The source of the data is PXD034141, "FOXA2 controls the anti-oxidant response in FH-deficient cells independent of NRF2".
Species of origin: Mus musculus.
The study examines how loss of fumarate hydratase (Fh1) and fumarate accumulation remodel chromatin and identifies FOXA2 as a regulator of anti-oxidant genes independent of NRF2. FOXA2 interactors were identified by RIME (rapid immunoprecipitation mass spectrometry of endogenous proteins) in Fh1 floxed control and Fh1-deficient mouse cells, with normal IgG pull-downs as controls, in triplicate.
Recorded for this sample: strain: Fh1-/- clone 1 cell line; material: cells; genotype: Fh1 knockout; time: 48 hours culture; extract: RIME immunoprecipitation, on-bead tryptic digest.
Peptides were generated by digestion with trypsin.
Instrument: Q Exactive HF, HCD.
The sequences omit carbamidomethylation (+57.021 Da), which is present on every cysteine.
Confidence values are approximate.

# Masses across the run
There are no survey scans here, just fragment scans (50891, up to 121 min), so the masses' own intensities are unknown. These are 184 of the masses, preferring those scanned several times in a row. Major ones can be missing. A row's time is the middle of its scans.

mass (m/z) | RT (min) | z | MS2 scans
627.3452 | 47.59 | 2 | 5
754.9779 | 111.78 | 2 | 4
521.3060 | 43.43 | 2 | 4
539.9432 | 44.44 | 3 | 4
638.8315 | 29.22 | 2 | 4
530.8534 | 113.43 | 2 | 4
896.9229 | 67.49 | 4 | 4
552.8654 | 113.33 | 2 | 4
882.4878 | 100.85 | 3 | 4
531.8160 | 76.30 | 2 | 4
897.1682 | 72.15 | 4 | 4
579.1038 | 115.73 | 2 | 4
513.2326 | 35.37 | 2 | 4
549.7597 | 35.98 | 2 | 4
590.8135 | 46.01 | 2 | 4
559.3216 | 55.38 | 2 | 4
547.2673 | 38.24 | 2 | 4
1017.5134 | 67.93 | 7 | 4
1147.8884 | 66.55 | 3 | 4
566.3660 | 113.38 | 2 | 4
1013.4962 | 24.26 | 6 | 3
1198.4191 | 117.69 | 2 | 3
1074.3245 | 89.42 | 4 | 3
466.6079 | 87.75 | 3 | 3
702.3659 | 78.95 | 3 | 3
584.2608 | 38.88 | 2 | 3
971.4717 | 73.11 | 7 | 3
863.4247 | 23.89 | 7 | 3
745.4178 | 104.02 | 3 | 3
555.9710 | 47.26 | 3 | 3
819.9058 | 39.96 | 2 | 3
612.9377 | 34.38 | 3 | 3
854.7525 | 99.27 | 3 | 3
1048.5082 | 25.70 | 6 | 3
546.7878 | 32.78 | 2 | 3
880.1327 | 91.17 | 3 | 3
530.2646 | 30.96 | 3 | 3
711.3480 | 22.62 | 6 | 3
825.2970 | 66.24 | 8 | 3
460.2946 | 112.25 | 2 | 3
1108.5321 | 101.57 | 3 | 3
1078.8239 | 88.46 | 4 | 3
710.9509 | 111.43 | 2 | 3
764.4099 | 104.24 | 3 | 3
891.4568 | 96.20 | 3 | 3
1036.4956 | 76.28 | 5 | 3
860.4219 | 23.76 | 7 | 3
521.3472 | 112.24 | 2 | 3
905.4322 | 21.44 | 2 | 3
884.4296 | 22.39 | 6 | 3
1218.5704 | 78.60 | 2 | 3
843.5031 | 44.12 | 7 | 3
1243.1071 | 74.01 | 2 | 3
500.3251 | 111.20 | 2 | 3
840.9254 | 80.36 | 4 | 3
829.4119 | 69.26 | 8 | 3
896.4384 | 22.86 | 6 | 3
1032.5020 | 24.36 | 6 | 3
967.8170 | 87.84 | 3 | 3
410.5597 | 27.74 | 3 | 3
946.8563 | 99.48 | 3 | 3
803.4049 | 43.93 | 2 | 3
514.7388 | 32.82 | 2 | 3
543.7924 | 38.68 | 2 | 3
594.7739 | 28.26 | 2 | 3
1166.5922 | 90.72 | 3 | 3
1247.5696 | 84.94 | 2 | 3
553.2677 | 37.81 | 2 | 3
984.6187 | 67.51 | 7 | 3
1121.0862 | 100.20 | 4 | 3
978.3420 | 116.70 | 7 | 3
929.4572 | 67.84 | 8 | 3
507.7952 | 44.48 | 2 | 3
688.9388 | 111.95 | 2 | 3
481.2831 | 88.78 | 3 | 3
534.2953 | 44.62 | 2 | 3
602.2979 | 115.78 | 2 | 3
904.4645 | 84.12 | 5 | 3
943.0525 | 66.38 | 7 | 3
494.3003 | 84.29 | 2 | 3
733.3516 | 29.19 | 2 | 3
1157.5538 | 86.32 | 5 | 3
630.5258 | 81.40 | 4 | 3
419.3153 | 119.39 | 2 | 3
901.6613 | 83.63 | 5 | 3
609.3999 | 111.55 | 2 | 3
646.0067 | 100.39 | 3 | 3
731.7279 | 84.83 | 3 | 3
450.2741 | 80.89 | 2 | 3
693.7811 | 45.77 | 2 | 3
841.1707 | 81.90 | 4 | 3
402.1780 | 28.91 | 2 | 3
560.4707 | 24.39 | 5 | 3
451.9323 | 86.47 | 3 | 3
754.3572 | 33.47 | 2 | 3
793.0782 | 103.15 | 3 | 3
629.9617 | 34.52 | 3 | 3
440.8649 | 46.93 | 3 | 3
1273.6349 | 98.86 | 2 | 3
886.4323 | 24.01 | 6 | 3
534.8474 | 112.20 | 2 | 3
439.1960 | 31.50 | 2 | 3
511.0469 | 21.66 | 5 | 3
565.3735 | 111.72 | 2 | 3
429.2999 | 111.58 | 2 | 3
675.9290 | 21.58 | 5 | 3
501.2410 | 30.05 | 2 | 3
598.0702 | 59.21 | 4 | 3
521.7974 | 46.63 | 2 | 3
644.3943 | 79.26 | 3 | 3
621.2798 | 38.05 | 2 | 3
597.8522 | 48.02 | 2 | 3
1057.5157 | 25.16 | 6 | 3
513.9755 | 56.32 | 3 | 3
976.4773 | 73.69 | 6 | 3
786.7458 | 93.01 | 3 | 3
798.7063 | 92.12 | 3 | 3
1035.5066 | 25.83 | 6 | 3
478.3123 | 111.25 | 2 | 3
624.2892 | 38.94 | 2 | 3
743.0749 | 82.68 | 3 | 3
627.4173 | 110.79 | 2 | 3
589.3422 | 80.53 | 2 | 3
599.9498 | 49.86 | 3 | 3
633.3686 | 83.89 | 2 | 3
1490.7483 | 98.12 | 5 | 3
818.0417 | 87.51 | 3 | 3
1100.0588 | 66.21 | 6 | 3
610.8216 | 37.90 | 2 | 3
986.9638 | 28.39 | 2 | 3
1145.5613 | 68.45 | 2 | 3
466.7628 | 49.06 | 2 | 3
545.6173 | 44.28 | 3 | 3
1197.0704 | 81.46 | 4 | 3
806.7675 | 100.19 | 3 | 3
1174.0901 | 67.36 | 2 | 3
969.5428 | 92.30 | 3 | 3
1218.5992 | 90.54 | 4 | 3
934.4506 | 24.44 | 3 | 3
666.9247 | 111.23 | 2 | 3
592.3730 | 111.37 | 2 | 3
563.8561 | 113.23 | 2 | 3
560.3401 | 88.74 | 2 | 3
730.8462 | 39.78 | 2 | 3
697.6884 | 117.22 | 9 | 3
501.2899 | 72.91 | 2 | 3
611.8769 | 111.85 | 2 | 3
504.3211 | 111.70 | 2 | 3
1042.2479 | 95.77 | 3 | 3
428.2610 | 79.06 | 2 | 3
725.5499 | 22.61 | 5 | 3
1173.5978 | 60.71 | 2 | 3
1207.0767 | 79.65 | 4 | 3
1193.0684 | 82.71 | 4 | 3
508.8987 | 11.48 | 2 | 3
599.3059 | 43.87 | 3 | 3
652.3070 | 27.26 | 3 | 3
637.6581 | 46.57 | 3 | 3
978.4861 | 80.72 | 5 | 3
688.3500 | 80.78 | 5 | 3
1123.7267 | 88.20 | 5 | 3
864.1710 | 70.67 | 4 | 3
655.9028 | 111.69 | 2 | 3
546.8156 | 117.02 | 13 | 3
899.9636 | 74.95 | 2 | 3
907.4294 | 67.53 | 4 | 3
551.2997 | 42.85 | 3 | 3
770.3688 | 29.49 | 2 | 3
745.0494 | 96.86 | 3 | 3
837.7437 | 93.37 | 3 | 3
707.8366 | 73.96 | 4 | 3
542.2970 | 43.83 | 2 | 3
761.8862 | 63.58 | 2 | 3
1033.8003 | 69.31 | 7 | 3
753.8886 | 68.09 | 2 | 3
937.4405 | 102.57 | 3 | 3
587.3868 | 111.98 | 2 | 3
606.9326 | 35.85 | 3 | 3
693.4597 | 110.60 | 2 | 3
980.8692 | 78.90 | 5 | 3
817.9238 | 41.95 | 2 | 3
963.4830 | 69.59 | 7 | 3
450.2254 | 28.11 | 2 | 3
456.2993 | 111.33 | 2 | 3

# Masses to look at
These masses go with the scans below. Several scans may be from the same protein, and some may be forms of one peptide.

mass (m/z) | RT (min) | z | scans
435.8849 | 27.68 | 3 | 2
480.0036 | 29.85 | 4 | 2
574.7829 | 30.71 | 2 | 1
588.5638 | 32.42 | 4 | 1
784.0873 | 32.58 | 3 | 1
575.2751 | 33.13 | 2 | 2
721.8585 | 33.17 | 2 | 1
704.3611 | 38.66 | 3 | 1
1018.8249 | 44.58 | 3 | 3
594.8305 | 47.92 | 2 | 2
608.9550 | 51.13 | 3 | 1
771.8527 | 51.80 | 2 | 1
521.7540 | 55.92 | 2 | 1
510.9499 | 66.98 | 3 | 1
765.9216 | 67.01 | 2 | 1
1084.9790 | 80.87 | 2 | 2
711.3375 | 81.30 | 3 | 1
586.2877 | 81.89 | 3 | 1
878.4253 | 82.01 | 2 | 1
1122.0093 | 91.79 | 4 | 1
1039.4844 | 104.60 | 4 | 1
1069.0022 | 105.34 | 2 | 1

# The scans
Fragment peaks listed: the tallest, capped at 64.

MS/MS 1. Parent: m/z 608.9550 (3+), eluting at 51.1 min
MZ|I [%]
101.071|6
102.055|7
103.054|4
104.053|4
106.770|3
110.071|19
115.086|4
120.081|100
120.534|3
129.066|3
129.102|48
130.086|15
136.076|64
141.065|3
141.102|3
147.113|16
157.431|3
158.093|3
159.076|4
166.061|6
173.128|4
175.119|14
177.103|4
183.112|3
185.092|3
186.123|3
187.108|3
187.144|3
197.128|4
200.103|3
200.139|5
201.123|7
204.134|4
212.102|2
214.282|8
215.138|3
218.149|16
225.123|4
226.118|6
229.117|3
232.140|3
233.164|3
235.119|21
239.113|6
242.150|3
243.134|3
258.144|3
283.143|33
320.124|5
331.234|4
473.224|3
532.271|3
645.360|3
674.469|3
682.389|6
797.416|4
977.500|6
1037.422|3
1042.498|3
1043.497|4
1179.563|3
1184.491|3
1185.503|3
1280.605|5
Ranked matches:
- FYPHTHNMDGFFIAK | 99%
Peak annotations: 104.053 [imm. M]; 110.071 [imm. H]; 120.081 [imm. F]; 129.102 [y1-H2O]; 130.086 [y1-NH3]; 136.076 [imm. Y]; 147.113 [y1]; 200.139 [y2-H2O]; 201.123 [y2-NH3]; 218.149 [y2]; 235.119 [internal-PH]; 239.113 [internal-HT]; 283.143 [a2]; 320.124 [internal-DGF]; 331.234 [y3]; 473.224 [y12+++]; 682.389 [y6]; 797.416 [y7]; 1042.498 [y9]; 1179.563 [y10]; 1280.605 [y11]

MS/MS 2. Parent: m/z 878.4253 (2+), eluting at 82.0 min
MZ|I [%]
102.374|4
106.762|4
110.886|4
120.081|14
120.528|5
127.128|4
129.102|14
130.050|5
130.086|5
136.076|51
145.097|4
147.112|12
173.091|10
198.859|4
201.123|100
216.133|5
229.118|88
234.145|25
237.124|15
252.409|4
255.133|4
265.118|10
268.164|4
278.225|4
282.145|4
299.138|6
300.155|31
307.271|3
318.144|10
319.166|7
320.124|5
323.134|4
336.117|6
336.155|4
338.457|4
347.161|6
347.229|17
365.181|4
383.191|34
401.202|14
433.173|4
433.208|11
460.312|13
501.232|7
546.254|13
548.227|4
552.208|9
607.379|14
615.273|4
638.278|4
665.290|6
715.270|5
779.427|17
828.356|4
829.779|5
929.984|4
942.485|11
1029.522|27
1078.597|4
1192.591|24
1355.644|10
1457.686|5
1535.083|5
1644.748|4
Ranked matches:
- DLATYYSYGDFLLSK | 99%
Peak annotations: 120.081 [imm. F]; 129.102 [y1-H2O]; 130.086 [y1-NH3]; 136.076 [imm. Y]; 145.097 [internal-AT-CO]; 147.112 [y1]; 173.091 [internal-AT]; 201.123 [a2]; 216.133 [y2-H2O]; 229.118 [b2]; 234.145 [y2]; 237.124 [internal-TY-CO]; 265.118 [internal-TY]; 282.145 [b3-H2O]; 300.155 [b3]; 318.144 [internal-ATY-H2O]; 320.124 [internal-GDF]; 336.117 [internal-YGD]; 336.155 [internal-ATY]; 347.229 [y3]; 383.191 [b4-H2O]; 401.202 [b4]; 433.208 [internal-GDFL]; 460.312 [y4]; 546.254 [b5-H2O]; 607.379 [y5]; 779.427 [y7]; 942.485 [y8]; 1029.522 [y9]; 1192.591 [y10]; 1355.644 [y11]

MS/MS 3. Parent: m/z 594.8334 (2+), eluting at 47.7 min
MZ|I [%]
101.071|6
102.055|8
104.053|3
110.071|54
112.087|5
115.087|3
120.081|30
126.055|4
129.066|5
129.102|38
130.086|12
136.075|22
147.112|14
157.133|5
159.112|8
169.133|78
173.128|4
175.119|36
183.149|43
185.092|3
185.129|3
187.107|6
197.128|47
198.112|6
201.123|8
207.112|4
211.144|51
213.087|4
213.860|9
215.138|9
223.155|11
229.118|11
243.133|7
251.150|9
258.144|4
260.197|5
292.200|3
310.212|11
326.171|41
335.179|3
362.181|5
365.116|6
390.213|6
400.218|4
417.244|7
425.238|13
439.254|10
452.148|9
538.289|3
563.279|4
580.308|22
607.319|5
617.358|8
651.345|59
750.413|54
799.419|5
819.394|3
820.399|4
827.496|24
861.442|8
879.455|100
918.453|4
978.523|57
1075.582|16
Ranked matches:
- LPVEVAYK[Glutaryl]R | 90%
Peak annotations: 102.055 [imm. E]; 112.087 [imm. R-NH3]; 136.075 [imm. Y]; 169.133 [internal-PV-CO]; 175.119 [y1]; 183.149 [a2]; 197.128 [internal-PV]; 201.123 [internal-VE-CO]; 211.144 [b2]; 229.118 [internal-VE]; 292.200 [b3-H2O]; 310.212 [b3]; 326.171 [internal-PVE]; 400.218 [y2-NH3]; 417.244 [y2]; 425.238 [internal-PVEV]; 439.254 [b4]; 538.289 [y8++]; 563.279 [y3-NH3]; 580.308 [y3]; 651.345 [y4]; 750.413 [y5]; 861.442 [y6-H2O]; 879.455 [y6]; 978.523 [y7]; 1075.582 [y8]

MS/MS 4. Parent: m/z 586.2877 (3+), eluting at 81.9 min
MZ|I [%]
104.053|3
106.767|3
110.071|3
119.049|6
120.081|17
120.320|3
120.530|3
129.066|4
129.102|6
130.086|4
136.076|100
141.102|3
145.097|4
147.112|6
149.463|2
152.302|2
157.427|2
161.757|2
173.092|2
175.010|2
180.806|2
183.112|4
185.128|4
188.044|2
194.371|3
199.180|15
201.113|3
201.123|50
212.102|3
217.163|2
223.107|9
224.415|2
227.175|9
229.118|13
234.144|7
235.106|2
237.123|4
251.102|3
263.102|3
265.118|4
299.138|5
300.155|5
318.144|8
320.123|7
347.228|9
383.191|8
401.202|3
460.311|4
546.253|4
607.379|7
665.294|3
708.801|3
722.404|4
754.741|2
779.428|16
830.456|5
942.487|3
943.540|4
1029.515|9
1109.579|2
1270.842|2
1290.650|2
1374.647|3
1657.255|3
Ranked matches:
- DLATYYSYGDFLLSK at M+1 | 99%
Peak annotations: 120.081 [imm. F]; 129.102 [y1-H2O]; 130.086 [y1-NH3]; 136.076 [imm. Y]; 145.097 [internal-AT-CO]; 147.112 [y1]; 173.092 [internal-AT]; 185.128 [internal-LA]; 199.180 [internal-LL-CO]; 201.123 [a2]; 223.107 [internal-YS-CO]; 227.175 [internal-LL]; 229.118 [b2]; 234.144 [y2]; 235.106 [internal-DF-CO]; 237.123 [internal-TY-CO]; 251.102 [internal-YS]; 263.102 [internal-DF]; 265.118 [internal-TY]; 300.155 [b3]; 320.123 [internal-GDF]; 347.228 [y3]; 383.191 [b4-H2O]; 401.202 [b4]; 460.311 [y4]; 546.253 [b5-H2O]; 607.379 [y5]; 722.404 [y6]; 779.428 [y7]; 942.487 [y8]; 1029.515 [y9]

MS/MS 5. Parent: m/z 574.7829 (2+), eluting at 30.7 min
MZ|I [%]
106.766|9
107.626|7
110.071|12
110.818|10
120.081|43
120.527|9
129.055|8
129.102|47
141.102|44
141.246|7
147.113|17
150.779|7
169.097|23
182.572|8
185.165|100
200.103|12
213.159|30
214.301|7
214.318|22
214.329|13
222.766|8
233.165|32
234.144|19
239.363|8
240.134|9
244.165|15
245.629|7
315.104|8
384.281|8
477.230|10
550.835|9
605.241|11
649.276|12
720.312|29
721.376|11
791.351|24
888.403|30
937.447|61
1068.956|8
Ranked matches:
- FLPAAGDENSK | 99%
Peak annotations: 120.081 [imm. F]; 129.102 [y1-H2O]; 147.113 [y1]; 200.103 [internal-AAG]; 233.165 [a2]; 234.144 [y2]; 240.134 [internal-PAA]; 477.230 [y4]; 649.276 [y6]; 720.312 [y7]; 791.351 [y8]; 888.403 [y9]

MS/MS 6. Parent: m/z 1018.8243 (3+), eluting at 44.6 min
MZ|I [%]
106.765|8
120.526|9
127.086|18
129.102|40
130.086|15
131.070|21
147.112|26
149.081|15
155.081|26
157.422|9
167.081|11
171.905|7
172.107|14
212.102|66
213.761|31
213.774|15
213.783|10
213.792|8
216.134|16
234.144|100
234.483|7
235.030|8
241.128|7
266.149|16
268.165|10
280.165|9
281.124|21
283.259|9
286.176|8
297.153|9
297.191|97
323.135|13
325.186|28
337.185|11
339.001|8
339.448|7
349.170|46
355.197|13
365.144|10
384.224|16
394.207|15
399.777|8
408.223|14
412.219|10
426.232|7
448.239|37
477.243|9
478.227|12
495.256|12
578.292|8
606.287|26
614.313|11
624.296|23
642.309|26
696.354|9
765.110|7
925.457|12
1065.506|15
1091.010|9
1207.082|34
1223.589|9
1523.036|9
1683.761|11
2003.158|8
Ranked matches:
- GPGLSTEPSVPDAQVSTRPSQSAGNADVN[Deamidated]SK | 90%
Peak annotations: 127.086 [a2]; 129.102 [y1-H2O]; 130.086 [y1-NH3]; 147.112 [y1]; 155.081 [b2]; 212.102 [b3]; 216.134 [y2-H2O]; 234.144 [y2]; 268.165 [internal-PGL]; 297.191 [a4]; 325.186 [b4]; 349.170 [y3]; 355.197 [internal-PGLS]; 384.224 [a5]; 394.207 [b5-H2O]; 412.219 [b5]; 448.239 [y4]; 495.256 [b6-H2O]; 614.313 [a7]; 624.296 [b7-H2O]; 642.309 [b7]; 925.457 [b10]; 1065.506 [y21++]; 1207.082 [y24++]

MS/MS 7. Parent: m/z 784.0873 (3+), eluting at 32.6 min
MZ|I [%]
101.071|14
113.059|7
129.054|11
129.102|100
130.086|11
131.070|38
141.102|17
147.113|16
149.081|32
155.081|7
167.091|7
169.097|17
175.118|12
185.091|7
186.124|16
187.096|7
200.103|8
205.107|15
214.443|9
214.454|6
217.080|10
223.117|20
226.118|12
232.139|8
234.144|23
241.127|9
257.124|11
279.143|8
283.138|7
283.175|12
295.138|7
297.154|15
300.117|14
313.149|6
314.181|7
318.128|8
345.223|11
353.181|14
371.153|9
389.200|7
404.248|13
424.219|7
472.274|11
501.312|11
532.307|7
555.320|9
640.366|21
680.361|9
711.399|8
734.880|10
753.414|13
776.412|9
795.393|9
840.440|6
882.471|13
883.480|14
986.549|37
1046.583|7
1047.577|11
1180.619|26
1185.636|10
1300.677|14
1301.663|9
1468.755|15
Ranked matches:
- GKQQLAQQPAN[Deamidated]GAAPLKEDAVSK | 90%
Peak annotations: 101.071 [imm. Q]; 129.102 [y1-H2O]; 130.086 [y1-NH3]; 147.113 [y1]; 149.081 [b3-NH3++]; 169.097 [b2-NH3]; 186.124 [b2]; 200.103 [internal-GAA]; 234.144 [y2]; 297.154 [b3-NH3]; 314.181 [b3]; 404.248 [y4]; 555.320 [b5]; 734.880 [y15++]; 776.412 [y7]; 882.471 [b8]; 883.480 [b8 isotope]; 986.549 [y9]; 1185.636 [y12]; 1300.677 [y13]; 1468.755 [y15]

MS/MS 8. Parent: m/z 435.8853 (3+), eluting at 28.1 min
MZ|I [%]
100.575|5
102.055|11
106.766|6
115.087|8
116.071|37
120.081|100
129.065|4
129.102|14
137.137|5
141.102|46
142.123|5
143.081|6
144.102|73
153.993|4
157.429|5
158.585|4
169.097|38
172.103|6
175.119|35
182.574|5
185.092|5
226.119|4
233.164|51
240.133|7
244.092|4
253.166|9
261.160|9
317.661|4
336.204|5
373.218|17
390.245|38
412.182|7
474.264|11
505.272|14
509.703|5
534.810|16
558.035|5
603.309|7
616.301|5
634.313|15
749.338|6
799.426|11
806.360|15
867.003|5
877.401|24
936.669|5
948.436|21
Compared with scan 5, this peptide measures about 157.08 Da heavier. Shifted by that mass: that scan's y4 to 634.313 (y5 here), y6 to 806.360 (y7 here), y7 to 877.401 (y8 here), y8 to 948.436 (y9 here).
Ranked matches:
- FLPAAGDEN[Deamidated]SKR | 99%
Peak annotations: 102.055 [imm. E]; 115.087 [internal-AA-CO]; 120.081 [imm. F]; 129.065 [internal-AG]; 141.102 [internal-PA-CO]; 143.081 [internal-AA]; 169.097 [internal-PA]; 175.119 [y1]; 233.164 [a2]; 240.133 [internal-PAA]; 244.092 [internal-AGD]; 261.160 [b2]; 317.661 [y5++]; 373.218 [y3-NH3]; 390.245 [y3]; 412.182 [internal-PAAGD]; 505.272 [y4]; 616.301 [y5-H2O]; 634.313 [y5]; 749.338 [y6]; 806.360 [y7]; 877.401 [y8]; 948.436 [y9]

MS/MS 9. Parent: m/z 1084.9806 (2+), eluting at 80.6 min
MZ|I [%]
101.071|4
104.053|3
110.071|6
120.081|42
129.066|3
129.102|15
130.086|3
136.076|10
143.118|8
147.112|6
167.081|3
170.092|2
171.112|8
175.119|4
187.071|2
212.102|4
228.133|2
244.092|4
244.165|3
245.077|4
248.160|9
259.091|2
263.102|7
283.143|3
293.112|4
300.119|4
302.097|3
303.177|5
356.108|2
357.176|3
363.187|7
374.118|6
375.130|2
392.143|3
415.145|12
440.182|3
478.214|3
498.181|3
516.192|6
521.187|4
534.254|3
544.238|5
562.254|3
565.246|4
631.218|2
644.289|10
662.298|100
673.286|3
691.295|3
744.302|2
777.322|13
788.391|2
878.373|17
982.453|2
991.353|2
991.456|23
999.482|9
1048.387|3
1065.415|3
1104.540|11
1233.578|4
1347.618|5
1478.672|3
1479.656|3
Ranked matches:
- GLFDEEMNEILTDPSDDTK | 99%
Peak annotations: 104.053 [imm. M]; 120.081 [imm. F]; 129.102 [y1-H2O]; 130.086 [y1-NH3]; 143.118 [a2]; 147.112 [y1]; 171.112 [b2]; 244.092 [internal-NE]; 245.077 [internal-DE]; 248.160 [y2]; 259.091 [internal-EE]; 263.102 [internal-FD]; 300.119 [internal-DPS]; 356.108 [internal-DEE-H2O]; 357.176 [internal-NEI]; 363.187 [y3]; 374.118 [internal-DEE]; 375.130 [internal-EMN]; 392.143 [internal-FDE]; 415.145 [internal-DPSD]; 478.214 [y4]; 516.192 [internal-PSDDT]; 521.187 [internal-FDEE]; 534.254 [a5]; 544.238 [b5-H2O]; 562.254 [b5]; 565.246 [y5]; 644.289 [y6-H2O]; 662.298 [y6]; 673.286 [b6-H2O]; 691.295 [b6]; 777.322 [y7]; 878.373 [y8]; 991.456 [y9]; 1048.387 [b9-NH3]; 1065.415 [b9]; 1104.540 [y10]; 1233.578 [y11]; 1347.618 [y12]; 1478.672 [y13]

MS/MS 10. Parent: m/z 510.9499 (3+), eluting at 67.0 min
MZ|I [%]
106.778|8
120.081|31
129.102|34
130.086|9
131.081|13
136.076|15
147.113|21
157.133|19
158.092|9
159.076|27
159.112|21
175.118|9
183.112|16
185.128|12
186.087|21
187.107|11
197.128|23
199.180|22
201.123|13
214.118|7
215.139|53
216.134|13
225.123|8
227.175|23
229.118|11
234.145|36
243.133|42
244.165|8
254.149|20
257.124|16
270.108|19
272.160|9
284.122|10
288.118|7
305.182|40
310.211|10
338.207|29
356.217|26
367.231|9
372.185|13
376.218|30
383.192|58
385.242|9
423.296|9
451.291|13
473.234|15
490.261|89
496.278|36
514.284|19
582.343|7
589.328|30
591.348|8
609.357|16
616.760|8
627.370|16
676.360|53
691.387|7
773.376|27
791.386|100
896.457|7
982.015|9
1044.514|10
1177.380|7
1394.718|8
Ranked matches:
- ELLLSAIDSVNAASK | 99%
Peak annotations: 129.102 [y1-H2O]; 130.086 [y1-NH3]; 131.081 [internal-SA-CO]; 147.113 [y1]; 157.133 [internal-AI-CO]; 158.092 [internal-NA-CO]; 159.076 [internal-SA]; 159.112 [internal-SV-CO]; 183.112 [internal-LS-H2O]; 185.128 [internal-AI]; 186.087 [internal-NA]; 187.107 [internal-SV]; 199.180 [internal-LL-CO]; 201.123 [internal-LS]; 214.118 [internal-VN]; 215.139 [a2]; 216.134 [y2-H2O]; 225.123 [b2-H2O]; 227.175 [internal-LL]; 229.118 [internal-ID]; 234.145 [y2]; 243.133 [b2]; 254.149 [internal-LSA-H2O]; 257.124 [internal-NAA]; 272.160 [internal-LSA]; 305.182 [y3]; 338.207 [b3-H2O]; 356.217 [b3]; 372.185 [internal-SVNA]; 376.218 [y4]; 385.242 [internal-LLSA]; 451.291 [b4-H2O]; 473.234 [y5-NH3]; 490.261 [y5]; 589.328 [y6]; 609.357 [b6-H2O]; 627.370 [b6]; 676.360 [y7]; 773.376 [y8-H2O]; 791.386 [y8]

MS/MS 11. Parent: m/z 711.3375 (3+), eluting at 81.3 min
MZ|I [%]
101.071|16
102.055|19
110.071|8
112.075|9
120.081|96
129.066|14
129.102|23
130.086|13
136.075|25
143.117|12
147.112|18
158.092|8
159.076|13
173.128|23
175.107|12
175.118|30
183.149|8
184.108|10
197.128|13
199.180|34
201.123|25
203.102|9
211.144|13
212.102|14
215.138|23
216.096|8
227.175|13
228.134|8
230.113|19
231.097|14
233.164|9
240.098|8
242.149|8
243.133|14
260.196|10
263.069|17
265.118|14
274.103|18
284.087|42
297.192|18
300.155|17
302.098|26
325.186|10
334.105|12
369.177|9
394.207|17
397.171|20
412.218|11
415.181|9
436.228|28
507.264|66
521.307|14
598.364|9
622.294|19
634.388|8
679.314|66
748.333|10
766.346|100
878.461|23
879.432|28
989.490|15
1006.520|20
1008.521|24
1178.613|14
Ranked matches:
- AGTLSITEFADM[Oxidation]LSGN[Deamidated]AGGFR | 90%
Peak annotations: 101.071 [a2]; 102.055 [imm. E]; 120.081 [imm. F]; 129.066 [b2]; 158.092 [y1-NH3]; 159.076 [internal-GT]; 173.128 [internal-LS-CO]; 175.118 [y1]; 197.128 [internal-TL-H2O]; 201.123 [internal-LS]; 203.102 [internal-TE-CO]; 212.102 [b3-H2O]; 215.138 [internal-TL]; 230.113 [b3]; 231.097 [internal-TE]; 263.069 [internal-DM[Oxidation]]; 325.186 [b4-H2O]; 334.105 [internal-ADM[Oxidation]]; 412.218 [b5-H2O]; 436.228 [y4]; 507.264 [y5]; 622.294 [y6]; 679.314 [y7]; 748.333 [y8-H2O]; 766.346 [y8]; 879.432 [y9]

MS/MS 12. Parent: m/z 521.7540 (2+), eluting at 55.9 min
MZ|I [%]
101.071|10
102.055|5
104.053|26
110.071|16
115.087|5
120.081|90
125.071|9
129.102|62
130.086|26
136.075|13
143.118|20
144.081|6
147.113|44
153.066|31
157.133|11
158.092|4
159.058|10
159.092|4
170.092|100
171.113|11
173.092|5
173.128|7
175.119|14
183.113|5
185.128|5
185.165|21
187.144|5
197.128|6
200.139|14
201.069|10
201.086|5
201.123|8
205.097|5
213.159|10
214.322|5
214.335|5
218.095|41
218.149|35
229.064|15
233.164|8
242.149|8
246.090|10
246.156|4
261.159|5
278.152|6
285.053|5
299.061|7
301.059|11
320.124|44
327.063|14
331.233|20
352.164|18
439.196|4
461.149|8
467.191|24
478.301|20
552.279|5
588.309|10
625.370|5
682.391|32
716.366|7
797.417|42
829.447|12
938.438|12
Relative to scan 1, the neutral mass is about 782.35 Da lighter. Recurring here: that scan's y1, y2, y3, y6 and y7.
Ranked matches:
- NMDGFFIAK | 99%
Peak annotations: 104.053 [imm. M]; 120.081 [imm. F]; 129.102 [y1-H2O]; 130.086 [y1-NH3]; 147.113 [y1]; 200.139 [y2-H2O]; 201.123 [y2-NH3]; 218.095 [a2]; 218.149 [y2]; 229.064 [b2-NH3]; 246.090 [b2]; 320.124 [internal-DGF]; 331.233 [y3]; 352.164 [internal-GFF]; 467.191 [internal-DGFF]; 478.301 [y4]; 625.370 [y5]; 682.391 [y6]; 797.417 [y7]

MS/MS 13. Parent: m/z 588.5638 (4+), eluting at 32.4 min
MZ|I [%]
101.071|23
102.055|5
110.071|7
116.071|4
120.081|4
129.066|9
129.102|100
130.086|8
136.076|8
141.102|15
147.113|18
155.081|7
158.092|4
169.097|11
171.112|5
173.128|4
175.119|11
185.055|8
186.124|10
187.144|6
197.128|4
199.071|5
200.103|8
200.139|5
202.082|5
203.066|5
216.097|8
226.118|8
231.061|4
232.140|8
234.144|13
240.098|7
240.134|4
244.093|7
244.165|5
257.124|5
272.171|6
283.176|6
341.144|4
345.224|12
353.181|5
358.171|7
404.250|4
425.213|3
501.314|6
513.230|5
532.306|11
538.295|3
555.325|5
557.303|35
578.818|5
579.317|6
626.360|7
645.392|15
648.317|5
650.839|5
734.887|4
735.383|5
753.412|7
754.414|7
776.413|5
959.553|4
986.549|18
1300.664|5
Ranked matches:
- GKQQLAQQPAN[Deamidated]GAAPLKEDAVSK at M+1 | 90%
Peak annotations: 101.071 [imm. Q]; 102.055 [imm. E]; 129.102 [y1-H2O]; 130.086 [y1-NH3]; 147.113 [y1]; 169.097 [b2-NH3]; 186.124 [b2]; 200.103 [internal-GAA]; 234.144 [y2]; 240.134 [internal-AAP]; 244.093 [internal-AN[Deamidated]G]; 341.144 [internal-PAN[Deamidated]G]; 404.250 [y4]; 425.213 [b4-NH3]; 538.295 [b5-NH3]; 555.325 [b5]; 626.360 [b6]; 648.317 [y6]; 650.839 [y13++]; 734.887 [y15++]; 735.383 [b22+++]; 754.414 [b7]; 776.413 [y7]; 986.549 [y9]; 1300.664 [y13]

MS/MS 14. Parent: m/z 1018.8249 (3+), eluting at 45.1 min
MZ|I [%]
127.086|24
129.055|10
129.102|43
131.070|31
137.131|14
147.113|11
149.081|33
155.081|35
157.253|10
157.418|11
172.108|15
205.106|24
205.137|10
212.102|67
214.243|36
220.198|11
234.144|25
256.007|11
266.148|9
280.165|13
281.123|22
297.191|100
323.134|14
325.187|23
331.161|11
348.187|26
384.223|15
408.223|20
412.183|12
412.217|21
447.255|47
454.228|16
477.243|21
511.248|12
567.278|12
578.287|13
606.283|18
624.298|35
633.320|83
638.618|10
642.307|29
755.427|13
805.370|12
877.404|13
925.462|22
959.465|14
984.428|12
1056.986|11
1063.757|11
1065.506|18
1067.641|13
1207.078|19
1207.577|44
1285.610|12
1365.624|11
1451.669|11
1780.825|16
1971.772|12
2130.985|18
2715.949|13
Same precursor as scan 6. A modification may sit on another residue here, which would move the fragments between the two sites. Recurring here: scan 6's b4, b5, b7, b10, y1, y2, y21++ and y24++.
Ranked matches:
- GPGLSTEPSVPDAQVSTRPSQSAGN[Deamidated]ADVNSK | 90%
Peak annotations: 127.086 [a2]; 129.102 [y1-H2O]; 147.113 [y1]; 155.081 [b2]; 212.102 [b3]; 234.144 [y2]; 297.191 [a4]; 325.187 [b4]; 331.161 [y3-NH3]; 348.187 [y3]; 384.223 [a5]; 412.183 [internal-PDAQ]; 412.217 [b5]; 447.255 [y4]; 511.248 [internal-PDAQV]; 567.278 [internal-PSVPDA]; 624.298 [b7-H2O]; 633.320 [y6]; 642.307 [b7]; 805.370 [y8]; 925.462 [b10]; 959.465 [y19++]; 1056.986 [y21-NH3++]; 1065.506 [y21++]; 1207.078 [y24++]; 1207.577 [y24++ isotope]

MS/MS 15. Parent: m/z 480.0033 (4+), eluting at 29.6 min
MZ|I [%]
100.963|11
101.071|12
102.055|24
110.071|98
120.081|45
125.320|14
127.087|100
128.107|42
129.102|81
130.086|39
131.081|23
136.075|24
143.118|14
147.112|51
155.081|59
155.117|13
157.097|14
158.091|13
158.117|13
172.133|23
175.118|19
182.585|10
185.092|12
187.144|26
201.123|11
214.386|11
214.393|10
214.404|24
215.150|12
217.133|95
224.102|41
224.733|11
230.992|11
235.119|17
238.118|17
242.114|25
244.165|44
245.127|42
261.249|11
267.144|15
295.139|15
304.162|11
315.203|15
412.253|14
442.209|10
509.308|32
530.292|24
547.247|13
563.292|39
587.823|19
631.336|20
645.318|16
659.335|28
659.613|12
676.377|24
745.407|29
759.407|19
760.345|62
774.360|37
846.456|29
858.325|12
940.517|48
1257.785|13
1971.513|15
Ranked matches:
- GPSAPFVSPHSSTRPPPAK | 99%
Peak annotations: 110.071 [imm. H]; 120.081 [imm. F]; 127.087 [a2]; 129.102 [y1-H2O]; 130.086 [y1-NH3]; 147.112 [y1]; 155.081 [b2]; 201.123 [y2-NH3]; 224.102 [b3-H2O]; 242.114 [b3]; 295.139 [b4-H2O]; 315.203 [y3]; 412.253 [y4]; 509.308 [y5]; 530.292 [y10-H2O++]; 587.823 [y11++]; 631.336 [y12++]; 745.407 [y14-H2O++]; 940.517 [y9]

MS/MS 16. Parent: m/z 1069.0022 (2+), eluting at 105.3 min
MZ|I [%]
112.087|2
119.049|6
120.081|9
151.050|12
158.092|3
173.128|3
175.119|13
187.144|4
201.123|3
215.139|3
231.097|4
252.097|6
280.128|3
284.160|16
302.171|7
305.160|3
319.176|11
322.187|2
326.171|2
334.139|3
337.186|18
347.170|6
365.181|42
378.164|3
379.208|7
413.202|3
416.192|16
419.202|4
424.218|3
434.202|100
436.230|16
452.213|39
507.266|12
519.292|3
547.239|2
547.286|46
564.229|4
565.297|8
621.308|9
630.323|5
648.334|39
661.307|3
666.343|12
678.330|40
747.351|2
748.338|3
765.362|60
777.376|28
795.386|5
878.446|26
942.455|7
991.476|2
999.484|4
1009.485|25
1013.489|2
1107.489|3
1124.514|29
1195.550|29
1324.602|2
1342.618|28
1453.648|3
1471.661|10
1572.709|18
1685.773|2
Ranked matches: not identified

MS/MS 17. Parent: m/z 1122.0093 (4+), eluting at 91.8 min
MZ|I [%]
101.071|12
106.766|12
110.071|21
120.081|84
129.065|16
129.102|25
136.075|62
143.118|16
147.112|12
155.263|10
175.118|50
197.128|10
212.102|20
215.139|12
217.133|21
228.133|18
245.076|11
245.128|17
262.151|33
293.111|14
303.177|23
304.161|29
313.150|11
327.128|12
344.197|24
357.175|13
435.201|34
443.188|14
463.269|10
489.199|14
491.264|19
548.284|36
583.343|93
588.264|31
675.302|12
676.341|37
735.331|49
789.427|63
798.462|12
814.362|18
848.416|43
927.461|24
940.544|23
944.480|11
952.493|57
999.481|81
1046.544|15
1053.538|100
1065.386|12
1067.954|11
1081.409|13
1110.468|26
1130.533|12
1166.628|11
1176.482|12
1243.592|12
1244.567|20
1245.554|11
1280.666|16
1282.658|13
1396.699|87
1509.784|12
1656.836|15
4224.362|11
Ranked matches:
- GLFDEEM[Oxidation]NEILTDPSDDTKGFFDPNTEENLTYLQLMER at M+2 | 85%
- other | 15%
Peak annotations: 101.071 [imm. Q]; 120.081 [imm. F]; 136.075 [imm. Y]; 143.118 [a2]; 175.118 [y1]; 304.161 [y2]; 313.150 [internal-PNT]; 327.128 [internal-DPN]; 357.175 [internal-NEI]; 435.201 [y3]; 548.284 [y4]; 676.341 [y5]; 789.427 [y6]; 952.493 [y7]; 1053.538 [y8]; 1081.409 [b9]; 1130.533 [y18++]; 1166.628 [y9]; 1176.482 [b10-H2O]; 1280.666 [y10]

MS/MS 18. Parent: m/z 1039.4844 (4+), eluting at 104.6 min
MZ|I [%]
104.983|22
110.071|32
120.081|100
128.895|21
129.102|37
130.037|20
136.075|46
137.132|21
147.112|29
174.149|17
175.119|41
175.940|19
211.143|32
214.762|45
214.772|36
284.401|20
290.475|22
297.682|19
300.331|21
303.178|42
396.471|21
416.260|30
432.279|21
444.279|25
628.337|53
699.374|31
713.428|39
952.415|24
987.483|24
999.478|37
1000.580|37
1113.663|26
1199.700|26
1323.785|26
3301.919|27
Ranked matches:
- KDDKAEGDLQIN[Deamidated]VEDEEAFVLPPAGETDQDGQAPDLQR at M+1 | 30%
- KDDKAEGDLQINVEDEEAFVLPPAGETDQDGQAPDLQR at M+2 | 15%
- KDDKAEGDLQ[Deamidated]INVEDEEAFVLPPAGETDQDGQAPDLQR at M+1 | 5%
- KDDKAEGDLQINVEDEEAFVLPPAGETDQ[Deamidated]DGQAPDLQR at M+1 | 5%
- other | 45%
A deamidated peptide is hard to tell from a heavier isotope of the unmodified one.
Peak annotations for the first candidate: 120.081 [imm. F]; 175.119 [y1]; 303.178 [y2]; 416.260 [y3]; 628.337 [y5]; 699.374 [y6]; 999.478 [y9]

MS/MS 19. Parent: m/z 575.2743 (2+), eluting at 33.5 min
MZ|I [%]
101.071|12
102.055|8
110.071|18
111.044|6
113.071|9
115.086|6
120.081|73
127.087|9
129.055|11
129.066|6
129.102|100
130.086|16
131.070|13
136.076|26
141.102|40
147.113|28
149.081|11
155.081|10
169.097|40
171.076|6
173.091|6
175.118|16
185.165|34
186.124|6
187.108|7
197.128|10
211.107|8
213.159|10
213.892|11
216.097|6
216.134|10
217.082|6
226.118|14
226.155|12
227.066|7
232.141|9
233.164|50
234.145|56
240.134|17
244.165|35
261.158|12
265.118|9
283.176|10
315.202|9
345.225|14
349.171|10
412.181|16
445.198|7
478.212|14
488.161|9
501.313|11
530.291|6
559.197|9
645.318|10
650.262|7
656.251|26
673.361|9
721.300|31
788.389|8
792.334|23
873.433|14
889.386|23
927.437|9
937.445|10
Against scan 5, the neutral mass is about 0.98 Da heavier. The peaks in common include that scan's y1 and y2. Shifted by that mass: that scan's y4 to 478.212, y6 to 650.262, y7 to 721.300, y8 to 792.334, y9 to 889.386.
Ranked matches:
- FLPAAGDEN[Deamidated]SK | 99%
Peak annotations: 102.055 [imm. E]; 120.081 [imm. F]; 129.102 [y1-H2O]; 130.086 [y1-NH3]; 147.113 [y1]; 216.134 [y2-H2O]; 233.164 [a2]; 234.145 [y2]; 240.134 [internal-PAA]; 261.158 [b2]; 349.171 [y3]; 412.181 [internal-PAAGD]; 445.198 [y9++]; 478.212 [y4]; 650.262 [y6]; 721.300 [y7]; 792.334 [y8]; 889.386 [y9]

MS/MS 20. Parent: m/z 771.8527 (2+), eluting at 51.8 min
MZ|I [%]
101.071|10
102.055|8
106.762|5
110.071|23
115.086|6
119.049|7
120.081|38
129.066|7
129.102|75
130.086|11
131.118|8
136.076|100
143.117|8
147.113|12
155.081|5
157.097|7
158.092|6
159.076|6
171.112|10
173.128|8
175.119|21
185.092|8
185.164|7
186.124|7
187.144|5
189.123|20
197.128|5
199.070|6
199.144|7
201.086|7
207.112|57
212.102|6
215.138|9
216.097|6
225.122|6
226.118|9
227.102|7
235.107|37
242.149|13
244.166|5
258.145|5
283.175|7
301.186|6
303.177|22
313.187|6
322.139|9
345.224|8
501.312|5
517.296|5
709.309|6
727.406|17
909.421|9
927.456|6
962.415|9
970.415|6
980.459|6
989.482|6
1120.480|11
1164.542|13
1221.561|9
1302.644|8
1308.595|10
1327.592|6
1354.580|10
Ranked matches:
- YASGPSASLGGPESAVA with a sodium ion in place of a proton (+21.982 Da) (unlocalised) | 40%
- other | 60%
Peak annotations: 136.076 [imm. Y]; 171.112 [y2-H2O]; 189.123 [y2]; 207.112 [a2]; 212.102 [internal-GGP]; 216.097 [internal-ASG]; 235.107 [b2]; 242.149 [y3-H2O]; 258.145 [internal-SLG]; 322.139 [b3]; 709.309 [y8]; 909.421 [y10]; 980.459 [y11]; 1164.542 [y13]; 1221.561 [y14]; 1308.595 [y15]; 1354.580 [b15]

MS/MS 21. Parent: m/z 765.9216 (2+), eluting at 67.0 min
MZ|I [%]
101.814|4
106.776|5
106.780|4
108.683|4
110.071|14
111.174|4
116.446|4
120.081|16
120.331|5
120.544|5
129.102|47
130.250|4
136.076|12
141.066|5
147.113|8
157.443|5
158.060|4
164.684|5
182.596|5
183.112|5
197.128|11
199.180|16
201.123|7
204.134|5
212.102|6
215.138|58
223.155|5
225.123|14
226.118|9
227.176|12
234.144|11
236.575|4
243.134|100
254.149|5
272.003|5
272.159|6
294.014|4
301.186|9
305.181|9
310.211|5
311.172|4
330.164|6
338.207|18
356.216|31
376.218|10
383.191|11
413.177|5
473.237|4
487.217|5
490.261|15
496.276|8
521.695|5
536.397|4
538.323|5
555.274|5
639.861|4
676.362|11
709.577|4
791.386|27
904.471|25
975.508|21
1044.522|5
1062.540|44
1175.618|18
The same neutral mass as scan 10, at another charge and at about the same time. Recurring here: scan 10's b3, y1, y2, y3, y4, y5, y7 and y8.
Ranked matches:
- ELLLSAIDSVNAASK | 99%
Peak annotations: 129.102 [y1-H2O]; 147.113 [y1]; 183.112 [internal-LS-H2O]; 199.180 [internal-LL-CO]; 201.123 [internal-LS]; 215.138 [a2]; 225.123 [b2-H2O]; 227.176 [internal-LL]; 234.144 [y2]; 243.134 [b2]; 254.149 [internal-LSA-H2O]; 272.159 [internal-LSA]; 305.181 [y3]; 338.207 [b3-H2O]; 356.216 [b3]; 376.218 [y4]; 473.237 [y5-NH3]; 490.261 [y5]; 538.323 [b5-H2O]; 676.362 [y7]; 791.386 [y8]; 904.471 [y9]; 975.508 [y10]; 1044.522 [y11-H2O]; 1062.540 [y11]; 1175.618 [y12]

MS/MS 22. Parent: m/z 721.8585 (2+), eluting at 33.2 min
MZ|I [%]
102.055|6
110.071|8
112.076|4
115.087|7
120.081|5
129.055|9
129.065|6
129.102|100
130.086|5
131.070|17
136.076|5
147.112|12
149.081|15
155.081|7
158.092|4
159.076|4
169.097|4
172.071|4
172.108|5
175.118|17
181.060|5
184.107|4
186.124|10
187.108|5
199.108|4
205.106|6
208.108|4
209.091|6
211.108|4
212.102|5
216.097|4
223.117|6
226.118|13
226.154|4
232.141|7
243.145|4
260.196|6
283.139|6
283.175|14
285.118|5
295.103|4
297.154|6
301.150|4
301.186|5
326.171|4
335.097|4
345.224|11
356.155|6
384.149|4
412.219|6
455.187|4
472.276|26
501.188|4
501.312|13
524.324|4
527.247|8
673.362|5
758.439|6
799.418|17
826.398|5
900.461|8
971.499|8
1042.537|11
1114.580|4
Ranked matches:
- AGNSAAATPTEPDLK | 98%
Peak annotations: 102.055 [imm. E]; 129.065 [b2]; 129.102 [y1-H2O]; 130.086 [y1-NH3]; 147.112 [y1]; 260.196 [y2]; 301.150 [internal-SAAA]; 326.171 [internal-PDL]; 384.149 [b5-NH3]; 455.187 [b6-NH3]; 472.276 [y4]; 799.418 [y7]; 900.461 [y8]; 971.499 [y9]; 1042.537 [y10]

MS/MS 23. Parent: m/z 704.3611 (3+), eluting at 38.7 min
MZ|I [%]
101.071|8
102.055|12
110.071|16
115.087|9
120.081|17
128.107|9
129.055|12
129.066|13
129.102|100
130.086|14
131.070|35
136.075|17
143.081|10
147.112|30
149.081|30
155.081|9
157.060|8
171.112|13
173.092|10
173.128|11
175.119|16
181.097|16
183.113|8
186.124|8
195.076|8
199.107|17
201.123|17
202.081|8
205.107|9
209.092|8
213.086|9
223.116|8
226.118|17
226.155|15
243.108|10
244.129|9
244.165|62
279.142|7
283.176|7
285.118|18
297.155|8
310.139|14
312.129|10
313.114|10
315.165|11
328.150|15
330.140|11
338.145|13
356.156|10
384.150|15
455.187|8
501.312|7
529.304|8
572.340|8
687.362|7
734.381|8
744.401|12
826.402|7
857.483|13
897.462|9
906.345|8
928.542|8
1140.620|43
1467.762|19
Against scan 22, this peptide measures about 668.36 Da heavier. Shared peaks include that scan's b2 and y1. Moved by the same mass: that scan's y2 to 928.542 (y8 here), y4 to 1140.620 (y10 here), y7 to 1467.762 (y13 here).
Ranked matches:
- AGNSAAATPTEPDLKDQVTPK | 99%
Peak annotations: 101.071 [a2]; 102.055 [imm. E]; 129.066 [b2]; 129.102 [y1-H2O]; 130.086 [y1-NH3]; 147.112 [y1]; 226.118 [internal-AAT-H2O]; 226.155 [y2-H2O]; 243.108 [b3]; 244.129 [internal-AAT]; 244.165 [y2]; 310.139 [internal-PTE-H2O]; 312.129 [b4-H2O]; 313.114 [b4-NH3]; 315.165 [internal-AAAT]; 328.150 [internal-PTE]; 330.140 [b4]; 384.150 [b5-NH3]; 455.187 [b6-NH3]; 572.340 [y5]; 687.362 [y6]; 734.381 [y13++]; 928.542 [y8]; 1140.620 [y10]; 1467.762 [y13]

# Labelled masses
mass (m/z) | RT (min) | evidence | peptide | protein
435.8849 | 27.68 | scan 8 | FLPAAGDEN[Deamidated]SKR | Nop2
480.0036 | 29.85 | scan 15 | GPSAPFVSPHSSTRPPPAK | Nop2
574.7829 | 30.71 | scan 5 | FLPAAGDENSK | Nop2
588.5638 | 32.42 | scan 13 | GKQQLAQQPAN[Deamidated]GAAPLKEDAVSK at M+1 | Nop2
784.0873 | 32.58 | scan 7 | GKQQLAQQPAN[Deamidated]GAAPLKEDAVSK | Nop2
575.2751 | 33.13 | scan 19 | FLPAAGDEN[Deamidated]SK | Nop2
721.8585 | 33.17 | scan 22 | AGNSAAATPTEPDLK | Nop2
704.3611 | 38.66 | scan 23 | AGNSAAATPTEPDLKDQVTPK | Nop2
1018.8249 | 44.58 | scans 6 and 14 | GPGLSTEPSVPDAQVSTRPSQSAGNADVN[Deamidated]SK | Nop2
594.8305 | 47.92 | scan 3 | LPVEVAYK[Glutaryl]R | Plec
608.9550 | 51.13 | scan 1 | FYPHTHNMDGFFIAK | Nop2
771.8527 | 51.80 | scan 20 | YASGPSASLGGPESAVA + a sodium ion in place of a proton (+21.982 Da) (site open) (only a guess) | Plec, if the peptide is right
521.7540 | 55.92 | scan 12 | NMDGFFIAK | Nop2
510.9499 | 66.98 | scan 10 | ELLLSAIDSVNAASK | Nop2
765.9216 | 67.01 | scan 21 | ELLLSAIDSVNAASK | Nop2
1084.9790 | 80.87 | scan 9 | GLFDEEMNEILTDPSDDTK | Plec
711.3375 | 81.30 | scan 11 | AGTLSITEFADM[Oxidation]LSGN[Deamidated]AGGFR | Plec
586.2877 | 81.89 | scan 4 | DLATYYSYGDFLLSK at M+1 | Nop2
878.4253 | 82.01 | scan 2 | DLATYYSYGDFLLSK | Nop2
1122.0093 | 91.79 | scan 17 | GLFDEEM[Oxidation]NEILTDPSDDTKGFFDPNTEENLTYLQLMER at M+2 | Plec
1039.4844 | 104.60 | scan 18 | KDDKAEGDLQIN[Deamidated]VEDEEAFVLPPAGETDQDGQAPDLQR at M+1 (only a guess) | Nop2, if the peptide is right
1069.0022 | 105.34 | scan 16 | not assigned | -

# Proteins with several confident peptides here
- Scans 1, 2, 4, 5, 6, 7, 8, 10, 12, 13, 14, 15, 19, 21, 22 and 23: 11 peptides of 28S rRNA (cytosine-C(5))-methyltransferase (Nop2, Q922K7). These scans cover residues 32-43, 258-272, 478-492, 554-568, 581-601, 641-671 and 737-778 of its 793 residues. Scan 18 may belong here too.
- Scans 3, 9, 11 and 17: 4 peptides of Plectin (Plec, Q9QXS1). These scans cover residues 4205-4251 and 4368-4388 of its 4691 residues. Scan 20 may belong here too.